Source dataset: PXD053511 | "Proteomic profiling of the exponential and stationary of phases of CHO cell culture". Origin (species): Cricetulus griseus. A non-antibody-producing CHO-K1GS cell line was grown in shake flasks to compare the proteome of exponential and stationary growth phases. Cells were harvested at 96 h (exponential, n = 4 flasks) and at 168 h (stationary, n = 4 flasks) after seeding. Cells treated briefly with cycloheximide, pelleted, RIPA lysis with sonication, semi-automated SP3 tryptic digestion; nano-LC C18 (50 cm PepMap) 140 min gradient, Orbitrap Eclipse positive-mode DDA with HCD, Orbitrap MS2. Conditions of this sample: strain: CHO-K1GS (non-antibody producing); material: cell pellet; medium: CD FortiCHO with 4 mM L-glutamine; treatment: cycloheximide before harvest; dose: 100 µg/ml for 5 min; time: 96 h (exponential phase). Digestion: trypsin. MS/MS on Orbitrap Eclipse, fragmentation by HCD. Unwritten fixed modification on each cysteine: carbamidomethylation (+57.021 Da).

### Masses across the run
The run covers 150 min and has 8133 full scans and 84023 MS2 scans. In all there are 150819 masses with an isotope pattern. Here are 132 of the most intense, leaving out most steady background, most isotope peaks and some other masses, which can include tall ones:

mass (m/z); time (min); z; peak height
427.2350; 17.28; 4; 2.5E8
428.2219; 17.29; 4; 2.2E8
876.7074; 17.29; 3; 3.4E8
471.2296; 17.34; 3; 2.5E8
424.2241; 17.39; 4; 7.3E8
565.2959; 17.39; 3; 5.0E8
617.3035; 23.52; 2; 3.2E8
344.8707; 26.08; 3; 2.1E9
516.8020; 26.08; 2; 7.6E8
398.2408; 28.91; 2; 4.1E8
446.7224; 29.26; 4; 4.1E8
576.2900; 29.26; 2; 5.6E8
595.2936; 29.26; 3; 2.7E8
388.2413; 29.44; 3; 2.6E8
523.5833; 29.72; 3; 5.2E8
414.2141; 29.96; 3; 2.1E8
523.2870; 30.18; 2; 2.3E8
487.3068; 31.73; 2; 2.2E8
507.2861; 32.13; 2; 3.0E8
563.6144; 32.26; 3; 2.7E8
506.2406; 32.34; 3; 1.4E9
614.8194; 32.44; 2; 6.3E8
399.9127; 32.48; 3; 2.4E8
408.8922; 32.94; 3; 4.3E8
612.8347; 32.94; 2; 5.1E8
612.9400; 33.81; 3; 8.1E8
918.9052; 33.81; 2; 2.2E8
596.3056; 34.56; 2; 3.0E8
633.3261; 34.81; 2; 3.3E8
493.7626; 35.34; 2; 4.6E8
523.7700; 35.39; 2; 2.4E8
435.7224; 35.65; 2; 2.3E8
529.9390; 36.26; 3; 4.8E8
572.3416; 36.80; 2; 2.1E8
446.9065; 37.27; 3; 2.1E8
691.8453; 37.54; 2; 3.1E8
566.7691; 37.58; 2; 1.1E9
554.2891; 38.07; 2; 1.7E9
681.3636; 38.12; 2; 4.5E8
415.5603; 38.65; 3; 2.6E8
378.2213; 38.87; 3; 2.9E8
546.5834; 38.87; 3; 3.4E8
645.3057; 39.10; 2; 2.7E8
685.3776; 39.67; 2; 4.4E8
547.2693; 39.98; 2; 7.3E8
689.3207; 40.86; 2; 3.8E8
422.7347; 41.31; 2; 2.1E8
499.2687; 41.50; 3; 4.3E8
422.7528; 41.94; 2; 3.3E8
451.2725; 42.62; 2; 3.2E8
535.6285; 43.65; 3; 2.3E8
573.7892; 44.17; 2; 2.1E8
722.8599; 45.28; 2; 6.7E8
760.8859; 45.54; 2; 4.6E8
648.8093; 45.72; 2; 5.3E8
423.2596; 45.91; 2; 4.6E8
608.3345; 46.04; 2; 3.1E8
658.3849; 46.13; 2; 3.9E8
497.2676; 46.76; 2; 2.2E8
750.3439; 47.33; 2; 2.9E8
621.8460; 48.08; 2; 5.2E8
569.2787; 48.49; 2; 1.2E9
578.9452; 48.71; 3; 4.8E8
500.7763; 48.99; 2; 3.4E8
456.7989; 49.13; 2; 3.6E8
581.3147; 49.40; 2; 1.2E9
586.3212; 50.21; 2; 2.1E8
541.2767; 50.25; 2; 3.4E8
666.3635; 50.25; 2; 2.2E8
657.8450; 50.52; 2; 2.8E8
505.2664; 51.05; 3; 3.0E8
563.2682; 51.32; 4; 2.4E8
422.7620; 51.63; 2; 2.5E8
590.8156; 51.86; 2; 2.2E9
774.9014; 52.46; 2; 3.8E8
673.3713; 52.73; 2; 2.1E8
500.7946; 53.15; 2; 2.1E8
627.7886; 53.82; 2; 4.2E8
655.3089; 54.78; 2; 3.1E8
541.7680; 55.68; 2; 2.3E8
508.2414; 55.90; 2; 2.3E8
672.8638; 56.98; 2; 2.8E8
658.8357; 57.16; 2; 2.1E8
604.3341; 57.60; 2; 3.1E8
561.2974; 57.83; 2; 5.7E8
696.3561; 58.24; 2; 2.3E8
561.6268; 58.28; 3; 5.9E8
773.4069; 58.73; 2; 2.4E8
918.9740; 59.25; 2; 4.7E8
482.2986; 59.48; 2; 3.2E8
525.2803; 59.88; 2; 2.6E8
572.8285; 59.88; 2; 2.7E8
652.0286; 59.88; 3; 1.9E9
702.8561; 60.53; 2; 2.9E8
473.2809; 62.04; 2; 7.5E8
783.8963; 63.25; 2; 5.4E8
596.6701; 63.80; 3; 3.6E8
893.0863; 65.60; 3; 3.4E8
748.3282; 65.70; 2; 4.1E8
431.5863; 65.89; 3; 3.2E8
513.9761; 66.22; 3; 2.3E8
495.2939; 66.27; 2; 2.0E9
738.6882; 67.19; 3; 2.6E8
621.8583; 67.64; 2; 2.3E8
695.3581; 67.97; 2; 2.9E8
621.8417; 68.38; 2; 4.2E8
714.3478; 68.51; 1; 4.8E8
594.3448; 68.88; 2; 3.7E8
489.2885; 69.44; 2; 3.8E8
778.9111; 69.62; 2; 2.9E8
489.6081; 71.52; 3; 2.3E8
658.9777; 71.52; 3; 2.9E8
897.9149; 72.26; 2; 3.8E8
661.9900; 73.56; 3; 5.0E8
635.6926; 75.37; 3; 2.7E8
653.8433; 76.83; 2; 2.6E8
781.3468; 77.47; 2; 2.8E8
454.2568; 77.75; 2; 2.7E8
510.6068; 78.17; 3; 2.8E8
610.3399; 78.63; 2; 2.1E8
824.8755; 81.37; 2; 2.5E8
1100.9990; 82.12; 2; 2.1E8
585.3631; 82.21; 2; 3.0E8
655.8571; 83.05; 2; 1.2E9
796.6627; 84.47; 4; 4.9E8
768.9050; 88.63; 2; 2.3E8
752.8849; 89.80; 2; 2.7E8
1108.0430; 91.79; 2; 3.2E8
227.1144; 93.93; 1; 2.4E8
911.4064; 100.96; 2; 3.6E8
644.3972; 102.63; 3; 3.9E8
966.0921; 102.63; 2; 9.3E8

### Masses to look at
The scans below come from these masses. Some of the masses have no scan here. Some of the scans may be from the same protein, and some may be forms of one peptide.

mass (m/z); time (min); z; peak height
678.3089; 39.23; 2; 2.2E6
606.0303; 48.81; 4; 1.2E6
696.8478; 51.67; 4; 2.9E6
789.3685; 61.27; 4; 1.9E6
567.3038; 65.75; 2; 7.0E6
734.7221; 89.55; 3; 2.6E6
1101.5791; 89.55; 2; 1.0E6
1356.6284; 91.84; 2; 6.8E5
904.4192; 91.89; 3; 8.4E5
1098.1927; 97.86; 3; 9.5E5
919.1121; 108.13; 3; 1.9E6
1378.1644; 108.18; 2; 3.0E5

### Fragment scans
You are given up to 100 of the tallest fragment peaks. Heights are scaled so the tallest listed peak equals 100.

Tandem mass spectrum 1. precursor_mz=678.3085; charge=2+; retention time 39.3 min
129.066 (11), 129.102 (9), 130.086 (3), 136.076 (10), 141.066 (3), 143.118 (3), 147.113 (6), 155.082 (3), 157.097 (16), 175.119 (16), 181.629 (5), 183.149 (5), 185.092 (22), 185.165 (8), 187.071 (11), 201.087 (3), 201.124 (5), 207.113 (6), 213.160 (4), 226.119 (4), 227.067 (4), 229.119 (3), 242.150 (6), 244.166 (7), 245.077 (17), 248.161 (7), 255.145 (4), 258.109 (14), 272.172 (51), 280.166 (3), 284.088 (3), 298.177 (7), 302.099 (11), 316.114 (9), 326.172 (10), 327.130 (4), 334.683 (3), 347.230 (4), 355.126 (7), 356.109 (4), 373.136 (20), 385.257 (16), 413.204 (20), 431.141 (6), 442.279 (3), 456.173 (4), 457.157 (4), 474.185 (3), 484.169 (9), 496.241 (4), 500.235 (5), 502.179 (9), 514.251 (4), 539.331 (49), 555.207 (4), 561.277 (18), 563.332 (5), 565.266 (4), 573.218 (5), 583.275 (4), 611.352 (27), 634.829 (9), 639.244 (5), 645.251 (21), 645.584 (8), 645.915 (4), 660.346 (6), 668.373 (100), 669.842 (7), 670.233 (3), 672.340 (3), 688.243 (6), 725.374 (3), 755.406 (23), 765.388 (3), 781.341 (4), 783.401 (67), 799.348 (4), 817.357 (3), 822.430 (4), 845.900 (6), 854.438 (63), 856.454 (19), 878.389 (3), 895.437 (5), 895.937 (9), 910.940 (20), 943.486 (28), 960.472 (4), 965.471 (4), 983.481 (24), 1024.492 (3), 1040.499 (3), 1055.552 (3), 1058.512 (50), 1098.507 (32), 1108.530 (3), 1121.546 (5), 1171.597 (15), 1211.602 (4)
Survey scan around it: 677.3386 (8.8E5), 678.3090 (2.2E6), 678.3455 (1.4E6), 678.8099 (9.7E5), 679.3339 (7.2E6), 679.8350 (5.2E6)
Putative IDs:
  AGEDEADGPELPR: 99%
Protein: Ferredoxin-2, mitochondrial (Fdx2, A0A9J7FUD2)
Annotation: b(2) = 129.066, int GP = 155.082, y(1) = 175.119, int GE = 187.071, int EA = 201.087, int ED-H2O = 227.067, int ED = 245.077, y(2)-NH3 = 255.145, b(3) = 258.109, y(2) = 272.172, int GED-H2O = 284.088, int GED = 302.099, int DEA = 316.114, b(4)-H2O = 355.126, b(4) = 373.136, y(3) = 385.257, int GEDE = 431.141, a(5) = 474.185, b(5)-H2O = 484.169, b(5) = 502.179, b(6)-H2O = 555.207, b(6) = 573.218, y(5) = 611.352, y(6) = 668.373, b(7)-H2O = 670.233, b(7) = 688.243, y(7)-H2O = 765.388, y(7) = 783.401, y(8) = 854.438, y(9)-H2O = 965.471, y(9) = 983.481, y(10) = 1098.507

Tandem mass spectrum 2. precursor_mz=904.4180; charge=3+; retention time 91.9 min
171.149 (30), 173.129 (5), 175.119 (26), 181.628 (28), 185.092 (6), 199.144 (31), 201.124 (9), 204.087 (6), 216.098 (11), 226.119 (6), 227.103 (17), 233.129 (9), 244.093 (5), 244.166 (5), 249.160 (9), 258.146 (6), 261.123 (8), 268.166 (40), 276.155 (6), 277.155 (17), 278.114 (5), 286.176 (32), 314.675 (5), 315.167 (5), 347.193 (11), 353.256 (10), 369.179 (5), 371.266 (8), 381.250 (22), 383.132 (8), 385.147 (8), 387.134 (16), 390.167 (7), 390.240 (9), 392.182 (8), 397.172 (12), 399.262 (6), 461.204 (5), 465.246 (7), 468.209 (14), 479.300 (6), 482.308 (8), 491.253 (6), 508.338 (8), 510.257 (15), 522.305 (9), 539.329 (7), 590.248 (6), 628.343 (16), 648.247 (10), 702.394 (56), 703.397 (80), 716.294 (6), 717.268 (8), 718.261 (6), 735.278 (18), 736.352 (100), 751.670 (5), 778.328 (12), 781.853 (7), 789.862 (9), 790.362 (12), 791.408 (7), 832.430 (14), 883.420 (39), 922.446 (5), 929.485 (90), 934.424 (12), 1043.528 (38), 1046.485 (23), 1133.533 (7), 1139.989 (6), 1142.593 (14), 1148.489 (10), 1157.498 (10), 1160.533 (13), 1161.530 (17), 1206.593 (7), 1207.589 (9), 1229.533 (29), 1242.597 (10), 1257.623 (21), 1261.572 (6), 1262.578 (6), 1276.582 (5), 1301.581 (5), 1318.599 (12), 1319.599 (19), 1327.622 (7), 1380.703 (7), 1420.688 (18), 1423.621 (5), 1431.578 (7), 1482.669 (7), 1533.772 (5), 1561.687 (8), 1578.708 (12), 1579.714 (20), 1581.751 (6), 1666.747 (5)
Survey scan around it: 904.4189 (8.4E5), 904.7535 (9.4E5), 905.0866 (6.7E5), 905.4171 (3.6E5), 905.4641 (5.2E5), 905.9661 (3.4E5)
Putative IDs:
  VVSLPECFNSPYGTNYFPEYAEK: 99%
Protein: Omega-amidase NIT2 (Nit2, G3HMN4)
Annotation: a(2) = 171.149, b(2) = 199.144, y(2)-H2O = 258.146, b(3)-H2O = 268.166, y(2) = 276.155, b(3) = 286.176, y(3) = 347.193, a(4) = 371.266, b(4)-H2O = 381.250, int PEC = 387.134, int PEY = 390.167, b(4) = 399.262, int PEYA = 461.204, y(4) = 510.257, int PEYAE = 590.248, int PECFN = 648.247, int PECFNS = 735.278, y(6) = 736.352, y(13)^2+ = 789.862, y(13)^2+ isotope = 790.362, y(7) = 883.420, b(10) = 1133.533, y(19)-NH3^2+ = 1148.489, y(9) = 1160.533, y(9) isotope = 1161.530, y(10) = 1261.572, y(10) isotope = 1262.578, y(11)-NH3 = 1301.581, y(11) = 1318.599, y(11) isotope = 1319.599, y(13)-NH3 = 1561.687, y(13) = 1578.708, y(13) isotope = 1579.714

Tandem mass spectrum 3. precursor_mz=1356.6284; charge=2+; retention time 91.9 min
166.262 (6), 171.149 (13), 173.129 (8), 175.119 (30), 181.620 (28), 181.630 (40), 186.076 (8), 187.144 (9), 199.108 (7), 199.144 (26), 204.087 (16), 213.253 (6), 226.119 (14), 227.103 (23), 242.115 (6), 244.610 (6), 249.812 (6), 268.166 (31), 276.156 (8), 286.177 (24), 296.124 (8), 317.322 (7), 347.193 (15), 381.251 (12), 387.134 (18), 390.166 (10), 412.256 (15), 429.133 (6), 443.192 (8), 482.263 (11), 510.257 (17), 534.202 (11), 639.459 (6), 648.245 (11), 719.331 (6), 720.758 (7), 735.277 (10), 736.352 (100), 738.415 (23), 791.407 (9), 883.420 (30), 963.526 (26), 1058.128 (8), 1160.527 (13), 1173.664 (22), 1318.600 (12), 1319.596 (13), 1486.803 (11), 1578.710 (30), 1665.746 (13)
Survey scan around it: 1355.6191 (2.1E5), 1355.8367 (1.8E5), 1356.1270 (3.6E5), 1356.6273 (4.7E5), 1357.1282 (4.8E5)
Putative IDs:
  VVSLPECFNSPYGTNYFPEYAEK selected as M+1: 99%
Protein: Omega-amidase NIT2 (Nit2, G3HMN4)
Annotation: a(2) = 171.149, int PE-CO = 199.108, b(2) = 199.144, int PE = 227.103, b(3)-H2O = 268.166, y(2) = 276.156, b(3) = 286.177, y(3) = 347.193, b(4)-H2O = 381.251, int PEC = 387.134, int PEY = 390.166, y(4) = 510.257, int PECF = 534.202, int PECFN = 648.245, y(6)-NH3 = 719.331, int PECFNS = 735.277, y(6) = 736.352, y(7) = 883.420, y(9) = 1160.527, y(11) = 1318.600, y(11) isotope = 1319.596, y(13) = 1578.710, b(15) = 1665.746

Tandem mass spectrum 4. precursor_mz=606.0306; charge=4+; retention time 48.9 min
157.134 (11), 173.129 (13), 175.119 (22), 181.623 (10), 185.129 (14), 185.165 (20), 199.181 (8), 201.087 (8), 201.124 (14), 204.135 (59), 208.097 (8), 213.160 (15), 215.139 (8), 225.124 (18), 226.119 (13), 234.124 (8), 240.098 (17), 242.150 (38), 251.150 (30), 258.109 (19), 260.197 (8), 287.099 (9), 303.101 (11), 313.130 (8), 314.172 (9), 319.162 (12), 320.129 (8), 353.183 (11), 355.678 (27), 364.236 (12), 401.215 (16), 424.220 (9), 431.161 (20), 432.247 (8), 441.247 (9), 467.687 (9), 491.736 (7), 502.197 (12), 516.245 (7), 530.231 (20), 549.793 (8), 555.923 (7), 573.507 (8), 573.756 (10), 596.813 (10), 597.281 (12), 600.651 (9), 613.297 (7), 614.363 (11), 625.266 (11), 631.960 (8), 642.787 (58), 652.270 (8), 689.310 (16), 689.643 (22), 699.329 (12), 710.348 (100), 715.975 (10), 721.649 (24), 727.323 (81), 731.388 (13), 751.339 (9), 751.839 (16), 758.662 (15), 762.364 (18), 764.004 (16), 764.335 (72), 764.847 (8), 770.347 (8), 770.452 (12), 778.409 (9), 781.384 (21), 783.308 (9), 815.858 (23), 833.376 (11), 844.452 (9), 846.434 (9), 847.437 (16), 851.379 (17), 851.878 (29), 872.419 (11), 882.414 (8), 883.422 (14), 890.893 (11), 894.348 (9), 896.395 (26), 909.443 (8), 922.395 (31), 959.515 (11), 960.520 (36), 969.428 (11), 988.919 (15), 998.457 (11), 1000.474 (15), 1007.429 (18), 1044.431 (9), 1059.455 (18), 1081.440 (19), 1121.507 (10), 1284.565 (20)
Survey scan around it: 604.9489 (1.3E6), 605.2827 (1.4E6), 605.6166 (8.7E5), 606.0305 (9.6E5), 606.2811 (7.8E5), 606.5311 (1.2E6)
Putative IDs:
  LQNGDLDHMIPQHCNSELDGK: 99%
Protein: Metal cation symporter ZIP14 (Slc39a14, A0A8C2MQ63)
Annotation: y(2) = 204.135, b(2)-NH3 = 225.124, b(2) = 242.150, int NGD = 287.099, y(3) = 319.162, y(4) = 432.247, y(9)^2+ = 530.231, y(14)^3+ = 555.923, y(16)^3+ = 631.960, y(11)^2+ = 642.787, y(18)^3+ = 689.310, y(18)^3+ isotope = 689.643, y(12)^2+ = 699.329, y(19)^3+ = 727.323, y(7) = 762.364, y(13)^2+ = 764.847, y(14)^2+ = 833.376, y(15)^2+ = 890.893, y(8) = 922.395, b(9)-NH3 = 1007.429, y(9) = 1059.455, y(11) = 1284.565

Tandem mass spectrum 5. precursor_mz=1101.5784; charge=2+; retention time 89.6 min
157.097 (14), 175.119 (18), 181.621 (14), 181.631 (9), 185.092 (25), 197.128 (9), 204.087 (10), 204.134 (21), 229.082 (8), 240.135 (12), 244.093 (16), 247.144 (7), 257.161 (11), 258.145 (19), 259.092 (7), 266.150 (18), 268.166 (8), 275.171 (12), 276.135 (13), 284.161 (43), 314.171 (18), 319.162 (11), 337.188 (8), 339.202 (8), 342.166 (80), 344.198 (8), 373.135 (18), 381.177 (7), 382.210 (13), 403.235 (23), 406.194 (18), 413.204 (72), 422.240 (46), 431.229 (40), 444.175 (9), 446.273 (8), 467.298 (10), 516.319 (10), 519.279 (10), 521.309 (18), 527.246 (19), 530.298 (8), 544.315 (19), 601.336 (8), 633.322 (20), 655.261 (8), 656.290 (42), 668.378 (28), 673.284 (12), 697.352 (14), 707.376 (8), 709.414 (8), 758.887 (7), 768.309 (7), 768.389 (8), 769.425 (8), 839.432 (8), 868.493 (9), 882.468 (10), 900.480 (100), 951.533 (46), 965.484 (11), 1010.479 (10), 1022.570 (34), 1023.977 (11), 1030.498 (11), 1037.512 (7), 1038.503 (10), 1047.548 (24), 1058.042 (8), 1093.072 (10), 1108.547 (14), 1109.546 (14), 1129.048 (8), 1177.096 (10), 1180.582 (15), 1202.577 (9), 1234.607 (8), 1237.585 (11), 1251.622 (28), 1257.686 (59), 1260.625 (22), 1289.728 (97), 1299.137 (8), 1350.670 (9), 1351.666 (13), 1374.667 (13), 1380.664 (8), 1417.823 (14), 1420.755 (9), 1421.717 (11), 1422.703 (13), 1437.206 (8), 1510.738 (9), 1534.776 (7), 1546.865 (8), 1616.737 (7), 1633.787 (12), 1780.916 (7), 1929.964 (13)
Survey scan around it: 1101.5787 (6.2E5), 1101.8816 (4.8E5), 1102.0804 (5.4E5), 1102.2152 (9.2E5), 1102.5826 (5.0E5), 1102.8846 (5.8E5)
Putative IDs:
  [Acetyl]-ADLANEEKPAVAPSVFVFQK: 99%
Protein: Ran-binding protein 3 (Ranbp3, A0A8C2MWX0)
Annotation: b(2) = 229.082, y(2)-H2O = 257.161, y(2)-NH3 = 258.145, int PAV = 268.166, y(2) = 275.171, a(3) = 314.171, int PAVA = 339.202, b(3) = 342.166, int NEE = 373.135, b(4) = 413.204, y(3) = 422.240, int ANEE = 444.175, y(4) = 521.309, b(5) = 527.246, int PSVFV = 530.298, b(6) = 656.290, y(5) = 668.378, y(13)^2+ = 709.414, b(15)-H2O^2+ = 758.887, b(7)-NH3 = 768.309, y(8) = 951.533, b(9) = 1010.479, y(9) = 1022.570, precursor-NH3^2+ = 1093.072, b(11) = 1180.582, b(12)-NH3 = 1234.607, b(12) = 1251.622, y(12) = 1289.728, y(13) = 1417.823, b(15) = 1534.776, y(14) = 1546.865, b(17) = 1780.916
Likely also present: SPVFLYEDHTGKPGPEEYPLFPGINLSDGK/3 at m/z 1101.88, with b(2) = 185.092, y(2) = 204.134, b(3) = 284.161, y(3) = 319.162, y(4) = 406.194, b(4) = 431.229, y(5) = 519.279, b(5) = 544.315, y(6) = 633.322, b(6) = 707.376, y(9) = 900.480, y(10) = 1047.548, y(12) = 1257.686, b(12) = 1374.667, y(13) = 1420.755, y(18) = 1929.964

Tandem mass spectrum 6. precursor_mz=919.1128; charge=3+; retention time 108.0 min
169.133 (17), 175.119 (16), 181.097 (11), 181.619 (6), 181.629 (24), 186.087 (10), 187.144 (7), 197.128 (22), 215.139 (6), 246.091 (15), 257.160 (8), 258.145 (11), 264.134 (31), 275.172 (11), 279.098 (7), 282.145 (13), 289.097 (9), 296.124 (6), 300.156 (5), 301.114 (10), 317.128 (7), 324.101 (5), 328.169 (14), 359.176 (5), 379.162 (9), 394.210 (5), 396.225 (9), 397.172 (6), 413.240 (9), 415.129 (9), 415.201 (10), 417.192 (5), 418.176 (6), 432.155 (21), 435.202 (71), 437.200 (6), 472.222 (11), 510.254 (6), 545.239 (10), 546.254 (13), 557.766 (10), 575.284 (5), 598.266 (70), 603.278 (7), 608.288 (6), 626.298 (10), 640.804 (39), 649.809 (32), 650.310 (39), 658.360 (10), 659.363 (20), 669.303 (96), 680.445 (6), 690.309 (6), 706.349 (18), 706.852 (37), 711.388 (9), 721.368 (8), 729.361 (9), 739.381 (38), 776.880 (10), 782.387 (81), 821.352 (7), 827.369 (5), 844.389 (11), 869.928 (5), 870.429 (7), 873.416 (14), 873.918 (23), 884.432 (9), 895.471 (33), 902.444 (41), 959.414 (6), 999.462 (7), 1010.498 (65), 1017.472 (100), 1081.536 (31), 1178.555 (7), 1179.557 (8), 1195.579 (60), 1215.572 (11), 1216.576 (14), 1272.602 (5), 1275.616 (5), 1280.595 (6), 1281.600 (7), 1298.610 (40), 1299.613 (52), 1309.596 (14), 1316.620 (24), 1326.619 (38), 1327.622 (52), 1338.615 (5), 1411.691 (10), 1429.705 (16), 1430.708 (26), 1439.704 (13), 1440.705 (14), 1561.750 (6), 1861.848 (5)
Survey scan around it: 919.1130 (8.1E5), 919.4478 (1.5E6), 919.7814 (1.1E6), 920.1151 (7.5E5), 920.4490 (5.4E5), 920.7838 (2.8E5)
Putative IDs:
  PVMSGPGLYDPTTIMNADILAYCQK: 99%
Protein: Cornichon family AMPA receptor auxiliary protein 1 (A0A8C2LTW1)
Annotation: a(2) = 169.133, int NA = 186.087, int TI-CO = 187.144, b(2) = 197.128, int TI = 215.139, int MN = 246.091, y(2)-H2O = 257.160, y(2)-NH3 = 258.145, y(2) = 275.172, int YD = 279.098, int PTT-H2O = 282.145, int CQ = 289.097, int PTT = 300.156, int NAD = 301.114, int MNA = 317.128, int YC = 324.101, b(3) = 328.169, int IMN = 359.176, int PTTI = 413.240, b(4) = 415.201, y(3)-H2O = 417.192, y(3)-NH3 = 418.176, int MNAD = 432.155, y(3) = 435.202, b(5) = 472.222, int PGLYD = 546.254, y(4) = 598.266, b(7)-H2O = 608.288, b(7) = 626.298, y(5) = 669.303, a(8) = 711.388, b(8)-H2O = 721.368, b(8) = 739.381, y(6) = 782.387, y(15)^2+ = 869.928, y(15)^2+ isotope = 870.429, b(9)-H2O = 884.432, y(7) = 895.471, b(9) = 902.444, b(10)-H2O = 999.462, y(8) = 1010.498, b(10) = 1017.472, y(9) = 1081.536, y(10)-NH3 = 1178.555, y(10)-NH3 isotope = 1179.557, y(10) = 1195.579, b(12) = 1215.572, b(12) isotope = 1216.576, b(13)-H2O = 1298.610, b(13)-H2O isotope = 1299.613, y(11)-NH3 = 1309.596, b(13) = 1316.620, y(11) = 1326.619, y(11) isotope = 1327.622, b(14)-H2O = 1411.691, b(14) = 1429.705, b(14) isotope = 1430.708, y(12) = 1439.704, y(12) isotope = 1440.705

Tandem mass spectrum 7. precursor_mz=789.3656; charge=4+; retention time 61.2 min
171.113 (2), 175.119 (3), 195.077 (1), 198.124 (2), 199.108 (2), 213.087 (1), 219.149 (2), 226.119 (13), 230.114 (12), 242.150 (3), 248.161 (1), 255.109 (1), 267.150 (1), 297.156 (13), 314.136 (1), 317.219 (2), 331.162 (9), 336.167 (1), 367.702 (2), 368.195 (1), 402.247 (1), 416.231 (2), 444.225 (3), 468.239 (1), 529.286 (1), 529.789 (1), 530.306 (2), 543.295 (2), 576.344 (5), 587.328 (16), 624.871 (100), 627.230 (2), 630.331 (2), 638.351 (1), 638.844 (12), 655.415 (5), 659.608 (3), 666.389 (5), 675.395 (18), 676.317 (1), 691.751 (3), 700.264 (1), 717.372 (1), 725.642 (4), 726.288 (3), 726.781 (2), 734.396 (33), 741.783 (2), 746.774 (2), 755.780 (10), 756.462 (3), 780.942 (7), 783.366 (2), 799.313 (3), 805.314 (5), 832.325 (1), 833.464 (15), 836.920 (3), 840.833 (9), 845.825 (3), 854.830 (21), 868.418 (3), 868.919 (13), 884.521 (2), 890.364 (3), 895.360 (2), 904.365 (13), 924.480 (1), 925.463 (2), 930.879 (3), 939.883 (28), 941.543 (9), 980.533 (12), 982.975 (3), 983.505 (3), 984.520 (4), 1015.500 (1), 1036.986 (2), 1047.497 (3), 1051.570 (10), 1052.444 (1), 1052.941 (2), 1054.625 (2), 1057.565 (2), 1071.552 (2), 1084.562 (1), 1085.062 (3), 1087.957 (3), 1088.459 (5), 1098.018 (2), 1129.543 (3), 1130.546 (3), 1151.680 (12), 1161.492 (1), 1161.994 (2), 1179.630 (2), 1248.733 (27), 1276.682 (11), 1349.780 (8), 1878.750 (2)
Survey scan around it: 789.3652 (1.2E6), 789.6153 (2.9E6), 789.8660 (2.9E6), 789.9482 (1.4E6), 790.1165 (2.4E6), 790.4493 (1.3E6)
Putative IDs:
  TPHGTSEEGHCEEEQVAPQAFVFGQNLR: 99%
Protein: Ran-binding protein 3 (Ranbp3, A0A8C2MWX0)
Annotation: a(2) = 171.113, y(1) = 175.119, b(2) = 199.108, int APQ = 297.156, b(3) = 336.167, y(6)^2+ = 367.702, int APQA = 368.195, y(3) = 402.247, int PQAF = 444.225, y(4) = 530.306, int PQAFV = 543.295, y(5) = 587.328, y(11)-NH3^2+ = 630.331, y(11)^2+ = 638.844, y(6)-NH3 = 717.372, b(20)^3+ = 725.642, y(6) = 734.396, y(7) = 833.464, b(15)-H2O^2+ = 845.825, b(15)^2+ = 854.830, b(16)-H2O^2+ = 895.360, b(16)^2+ = 904.365, b(17)-H2O^2+ = 930.879, b(17)^2+ = 939.883, y(8) = 980.533, y(9) = 1051.570, b(19)^2+ = 1052.444, b(19)^2+ isotope = 1052.941, b(20)^2+ = 1087.957, b(20)^2+ isotope = 1088.459, b(21)^2+ = 1161.492, b(21)^2+ isotope = 1161.994, y(10) = 1179.630, y(11) = 1276.682, b(17) = 1878.750
Likely also present: TQTPPLGQTPQLGLK/2 at m/z 789.95, with b(2) = 230.114, y(3) = 317.219, b(3) = 331.162, b(6) = 638.351, y(6) = 655.415, y(7) = 756.462, y(8) = 884.521, b(9) = 924.480, y(9) = 941.543, y(10) = 1054.625, y(11) = 1151.680, y(12) = 1248.733, y(13) = 1349.780

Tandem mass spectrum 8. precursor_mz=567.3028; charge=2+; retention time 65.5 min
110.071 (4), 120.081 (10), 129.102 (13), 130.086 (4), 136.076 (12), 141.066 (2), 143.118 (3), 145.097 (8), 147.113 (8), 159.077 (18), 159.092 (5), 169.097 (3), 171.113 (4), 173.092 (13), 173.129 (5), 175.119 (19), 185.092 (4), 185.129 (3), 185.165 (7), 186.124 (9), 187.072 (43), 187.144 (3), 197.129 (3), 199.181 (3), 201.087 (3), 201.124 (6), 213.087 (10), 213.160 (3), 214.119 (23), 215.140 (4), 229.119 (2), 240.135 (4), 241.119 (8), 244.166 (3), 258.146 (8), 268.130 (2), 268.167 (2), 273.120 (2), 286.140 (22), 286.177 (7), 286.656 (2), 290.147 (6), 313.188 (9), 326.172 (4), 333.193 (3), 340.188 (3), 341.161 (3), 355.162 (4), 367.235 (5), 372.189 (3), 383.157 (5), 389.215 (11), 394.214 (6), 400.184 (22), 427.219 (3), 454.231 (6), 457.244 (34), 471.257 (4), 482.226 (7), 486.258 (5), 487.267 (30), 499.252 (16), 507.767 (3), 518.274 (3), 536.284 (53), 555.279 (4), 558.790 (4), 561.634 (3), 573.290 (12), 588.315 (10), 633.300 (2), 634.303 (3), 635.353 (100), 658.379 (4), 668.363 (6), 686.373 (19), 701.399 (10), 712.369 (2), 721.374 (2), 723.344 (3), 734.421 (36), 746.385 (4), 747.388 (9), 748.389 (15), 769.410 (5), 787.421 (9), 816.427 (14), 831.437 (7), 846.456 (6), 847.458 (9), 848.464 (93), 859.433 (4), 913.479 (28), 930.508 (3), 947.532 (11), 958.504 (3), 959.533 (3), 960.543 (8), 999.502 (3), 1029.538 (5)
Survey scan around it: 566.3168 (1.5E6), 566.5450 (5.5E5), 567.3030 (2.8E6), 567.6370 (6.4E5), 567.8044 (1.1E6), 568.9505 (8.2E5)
Putative IDs:
  DAVNVVFVDR: 99%
Protein: Ferredoxin-2, mitochondrial (Fdx2, A0A9J7FUD2)
Annotation: immonium F = 120.081, int AV-CO = 143.118, a(2) = 159.077, int AV = 171.113, y(1) = 175.119, int VN-CO = 186.124, b(2) = 187.072, int VN = 214.119, a(3) = 258.146, b(3)-H2O = 268.130, y(2)-NH3 = 273.120, b(3) = 286.140, y(2) = 290.147, int VNV = 313.188, y(3)-NH3 = 372.189, b(4)-NH3 = 383.157, y(3) = 389.215, b(4) = 400.184, a(5) = 471.257, b(5)-NH3 = 482.226, b(5) = 499.252, y(4)-H2O = 518.274, y(4) = 536.284, precursor-NH3^2+ = 558.790, y(5) = 635.353, y(6) = 734.421, y(7)-NH3 = 831.437, y(7) = 848.464, y(8)-NH3 = 930.508, y(8) = 947.532

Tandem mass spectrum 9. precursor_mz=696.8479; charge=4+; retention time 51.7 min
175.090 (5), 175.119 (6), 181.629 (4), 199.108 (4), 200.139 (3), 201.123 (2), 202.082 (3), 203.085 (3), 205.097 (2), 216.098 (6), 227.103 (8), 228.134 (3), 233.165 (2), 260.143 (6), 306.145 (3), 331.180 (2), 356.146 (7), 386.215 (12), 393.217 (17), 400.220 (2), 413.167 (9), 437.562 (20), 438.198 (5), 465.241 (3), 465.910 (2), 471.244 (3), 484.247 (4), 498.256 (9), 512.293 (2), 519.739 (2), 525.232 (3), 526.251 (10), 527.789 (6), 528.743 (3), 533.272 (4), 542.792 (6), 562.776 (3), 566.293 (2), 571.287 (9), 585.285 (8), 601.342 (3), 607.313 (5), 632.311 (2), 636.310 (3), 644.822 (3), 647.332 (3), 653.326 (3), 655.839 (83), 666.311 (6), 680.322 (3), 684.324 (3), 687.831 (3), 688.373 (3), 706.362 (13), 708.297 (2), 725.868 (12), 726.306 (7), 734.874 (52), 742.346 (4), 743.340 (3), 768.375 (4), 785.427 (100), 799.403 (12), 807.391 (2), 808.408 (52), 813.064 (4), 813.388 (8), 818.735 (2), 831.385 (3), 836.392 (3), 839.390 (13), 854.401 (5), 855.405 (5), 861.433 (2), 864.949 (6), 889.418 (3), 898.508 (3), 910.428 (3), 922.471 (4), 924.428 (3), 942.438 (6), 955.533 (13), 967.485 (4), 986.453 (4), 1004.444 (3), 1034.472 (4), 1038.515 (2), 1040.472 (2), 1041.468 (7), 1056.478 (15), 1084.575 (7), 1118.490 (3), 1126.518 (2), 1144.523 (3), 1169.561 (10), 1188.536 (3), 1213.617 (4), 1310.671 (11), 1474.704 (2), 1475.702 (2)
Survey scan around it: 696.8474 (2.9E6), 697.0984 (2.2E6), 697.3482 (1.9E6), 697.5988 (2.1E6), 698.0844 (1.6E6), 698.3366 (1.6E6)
Putative IDs:
  AMKPPGGESSNLFGTPEEGIPSSKPNR: 99%
Protein: Jupiter microtubule associated homolog 2 isoform X2 (Jpt2, A0A8C2MYN5)
Annotation: a(2) = 175.090, y(1) = 175.119, int TP = 199.108, int NL-CO = 200.139, int SN = 202.082, b(2) = 203.085, int FG = 205.097, int PE = 227.103, int NL = 228.134, int MK = 260.143, int FGT = 306.145, b(3) = 331.180, int PEE = 356.146, y(3) = 386.215, y(7)^2+ = 393.217, int PSSK = 400.220, int PEEG = 413.167, y(12)^3+ = 437.562, int PPGGE = 438.198, y(13)^3+ = 471.244, b(11)-H2O^2+ = 519.739, int PPGGES = 525.232, int PEEGI = 526.251, b(11)^2+ = 528.743, y(10)^2+ = 542.792, b(12)^2+ = 585.285, y(5) = 601.342, y(11)^2+ = 607.313, y(12)-NH3^2+ = 647.332, y(12)^2+ = 655.839, y(6) = 688.373, y(13)^2+ = 706.362, y(14)-H2O^2+ = 725.868, y(14)^2+ = 734.874, b(8) = 768.375, y(7) = 785.427, y(15)-H2O^2+ = 799.403, y(15)^2+ = 808.408, y(24)^3+ = 818.735, b(9) = 855.405, y(25)^3+ = 861.433, y(16)^2+ = 864.949, y(8) = 898.508, b(10)-H2O = 924.428, b(10) = 942.438, y(9) = 955.533, b(11) = 1056.478, y(10) = 1084.575, b(12) = 1169.561, y(11) = 1213.617, y(12) = 1310.671, b(15) = 1474.704, b(15) isotope = 1475.702

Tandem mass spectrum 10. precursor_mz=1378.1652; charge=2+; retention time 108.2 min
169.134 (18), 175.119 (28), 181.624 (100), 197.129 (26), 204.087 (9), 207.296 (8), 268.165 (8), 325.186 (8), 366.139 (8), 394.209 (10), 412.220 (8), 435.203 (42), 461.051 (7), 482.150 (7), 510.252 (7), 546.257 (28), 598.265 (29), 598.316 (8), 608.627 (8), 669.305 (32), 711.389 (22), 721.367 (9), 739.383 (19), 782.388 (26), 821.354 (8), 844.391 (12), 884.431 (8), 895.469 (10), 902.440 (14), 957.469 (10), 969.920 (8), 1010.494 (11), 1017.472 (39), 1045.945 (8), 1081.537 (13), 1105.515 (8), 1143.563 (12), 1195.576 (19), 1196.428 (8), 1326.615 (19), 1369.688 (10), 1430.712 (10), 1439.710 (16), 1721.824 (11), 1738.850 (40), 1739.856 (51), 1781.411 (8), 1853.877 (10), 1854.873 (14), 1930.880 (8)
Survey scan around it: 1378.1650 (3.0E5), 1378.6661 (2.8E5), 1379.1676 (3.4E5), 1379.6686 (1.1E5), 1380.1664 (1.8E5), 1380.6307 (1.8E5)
Same neutral mass as scan 6, at another charge and at about the same time. Shared peaks include scan 6's y(5), y(6), y(7), y(8), y(9), y(10), y(11) and y(12).
Putative IDs:
  PVMSGPGLYDPTTIMNADILAYCQK: 99%
Protein: Cornichon family AMPA receptor auxiliary protein 1 (A0A8C2LTW1)
Annotation: a(2) = 169.134, b(2) = 197.129, int PGL = 268.165, int GPGL = 325.186, y(3) = 435.203, int PGLYD = 546.257, y(4) = 598.265, y(5) = 669.305, a(8) = 711.389, b(8)-H2O = 721.367, b(8) = 739.383, y(6) = 782.388, b(9)-H2O = 884.431, y(7) = 895.469, b(9) = 902.440, y(8) = 1010.494, b(10) = 1017.472, y(9) = 1081.537, y(10) = 1195.576, y(11) = 1326.615, y(12) = 1439.710, y(15)-NH3 = 1721.824, y(15) = 1738.850, y(15) isotope = 1739.856, y(16) = 1853.877, y(16) isotope = 1854.873

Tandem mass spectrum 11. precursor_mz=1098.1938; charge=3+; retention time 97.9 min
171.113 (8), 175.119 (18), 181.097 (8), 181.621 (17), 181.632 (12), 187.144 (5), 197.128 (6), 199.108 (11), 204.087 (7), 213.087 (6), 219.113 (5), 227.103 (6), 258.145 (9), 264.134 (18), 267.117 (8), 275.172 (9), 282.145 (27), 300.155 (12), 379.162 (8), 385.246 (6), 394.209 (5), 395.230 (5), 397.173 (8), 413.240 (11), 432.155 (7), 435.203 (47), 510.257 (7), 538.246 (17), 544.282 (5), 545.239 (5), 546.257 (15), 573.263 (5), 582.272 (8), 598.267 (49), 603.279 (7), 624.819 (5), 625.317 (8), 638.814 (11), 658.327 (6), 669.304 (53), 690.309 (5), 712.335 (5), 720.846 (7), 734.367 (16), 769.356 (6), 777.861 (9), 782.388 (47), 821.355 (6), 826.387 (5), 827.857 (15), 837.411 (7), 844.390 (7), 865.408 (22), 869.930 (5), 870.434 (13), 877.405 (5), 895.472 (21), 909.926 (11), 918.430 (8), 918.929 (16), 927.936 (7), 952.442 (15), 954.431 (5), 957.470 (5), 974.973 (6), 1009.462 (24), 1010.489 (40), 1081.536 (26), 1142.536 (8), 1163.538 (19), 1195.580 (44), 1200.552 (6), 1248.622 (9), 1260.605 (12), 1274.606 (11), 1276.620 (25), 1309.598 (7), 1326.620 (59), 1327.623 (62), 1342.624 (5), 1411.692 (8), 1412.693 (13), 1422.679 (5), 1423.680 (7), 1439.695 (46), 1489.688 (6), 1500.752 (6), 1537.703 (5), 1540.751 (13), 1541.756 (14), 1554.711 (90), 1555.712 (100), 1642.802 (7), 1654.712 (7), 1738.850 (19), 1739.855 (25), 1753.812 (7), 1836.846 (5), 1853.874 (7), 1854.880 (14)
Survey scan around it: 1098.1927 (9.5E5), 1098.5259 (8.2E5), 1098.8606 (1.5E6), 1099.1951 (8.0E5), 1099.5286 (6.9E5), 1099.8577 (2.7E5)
Against scan 6, the neutral mass is about 537.24 Da heavier. Recurring here: that scan's y(4), y(5), y(6), y(7), y(9), y(10), y(11) and y(15)^2+. Moved by the same mass: scan 6's b(2) to 734.367 (b(6) here), b(3) to 865.408 (b(7) here), b(4) to 952.442 (b(8) here), b(5) to 1009.462 (b(9) here), b(7) to 1163.538 (b(11) here).
Putative IDs:
  YMSRPVMSGPGLYDPTTIMNADILAYCQK: 99%
Protein: Cornichon family AMPA receptor auxiliary protein 1 (A0A8C2LTW1)
Annotation: int GL = 171.113, int PT-H2O = 181.097, int PV = 197.128, int PT = 199.108, int DP = 213.087, y(2)-NH3 = 258.145, a(2) = 267.117, y(2) = 275.172, int PTT-H2O = 282.145, int PTT = 300.155, int PTTI = 413.240, int MNAD = 432.155, y(3) = 435.203, b(4) = 538.246, int PTTIM = 544.282, int PGLYD = 546.257, b(11)-H2O^2+ = 573.263, b(11)^2+ = 582.272, y(4) = 598.267, b(12)^2+ = 638.814, int PTTIMN = 658.327, y(5) = 669.304, b(6) = 734.367, b(14)^2+ = 777.861, y(6) = 782.388, b(15)^2+ = 826.387, a(7) = 837.411, b(7) = 865.408, y(15)^2+ = 869.930, y(7) = 895.472, b(17)-H2O^2+ = 918.430, b(17)-H2O^2+ isotope = 918.929, b(8) = 952.442, b(18)-H2O^2+ = 974.973, b(9) = 1009.462, y(9) = 1081.536, b(11) = 1163.538, y(10) = 1195.580, a(12) = 1248.622, b(12) = 1276.620, y(11)-NH3 = 1309.598, y(11) = 1326.620, y(11) isotope = 1327.623, a(13) = 1411.692, b(13) = 1439.695, y(13) = 1540.751, y(13) isotope = 1541.756, b(14) = 1554.711, b(14) isotope = 1555.712, y(15) = 1738.850, y(15) isotope = 1739.855, b(17)-NH3 = 1836.846, b(17) = 1853.874, b(17) isotope = 1854.880

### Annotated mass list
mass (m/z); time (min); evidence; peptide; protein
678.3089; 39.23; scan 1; AGEDEADGPELPR; Fdx2
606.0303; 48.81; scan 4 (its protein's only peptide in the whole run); LQNGDLDHMIPQHCNSELDGK; Slc39a14 (rests on one peptide)
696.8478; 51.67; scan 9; AMKPPGGESSNLFGTPEEGIPSSKPNR; Jpt2
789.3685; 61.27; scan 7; TPHGTSEEGHCEEEQVAPQAFVFGQNLR; Ranbp3
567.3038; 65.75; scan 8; DAVNVVFVDR; Fdx2
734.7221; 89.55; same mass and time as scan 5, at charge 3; [Acetyl]-ADLANEEKPAVAPSVFVFQK; Ranbp3
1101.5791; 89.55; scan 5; [Acetyl]-ADLANEEKPAVAPSVFVFQK; Ranbp3
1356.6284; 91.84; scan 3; VVSLPECFNSPYGTNYFPEYAEK selected as M+1; Nit2
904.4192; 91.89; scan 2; VVSLPECFNSPYGTNYFPEYAEK; Nit2
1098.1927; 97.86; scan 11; YMSRPVMSGPGLYDPTTIMNADILAYCQK; Cornichon family AMPA receptor auxiliary protein 1 (A0A8C2LTW1)
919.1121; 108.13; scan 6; PVMSGPGLYDPTTIMNADILAYCQK; Cornichon family AMPA receptor auxiliary protein 1 (A0A8C2LTW1)
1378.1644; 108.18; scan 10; PVMSGPGLYDPTTIMNADILAYCQK; Cornichon family AMPA receptor auxiliary protein 1 (A0A8C2LTW1)

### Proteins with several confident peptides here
- Scans 1 and 8: 2 peptides of Ferredoxin-2, mitochondrial (Fdx2, A0A9J7FUD2). These scans cover residues 130-152 of its 260 residues.
- Scans 5 and 7: 2 peptides of Ran-binding protein 3 (Ranbp3, A0A8C2MWX0). These scans cover residues 2-21 and 232-259 of its 558 residues.
- Scans 6, 10 and 11: 2 peptides of Cornichon family AMPA receptor auxiliary protein 1 (A0A8C2LTW1). These scans cover residues 103-131 of its 151 residues.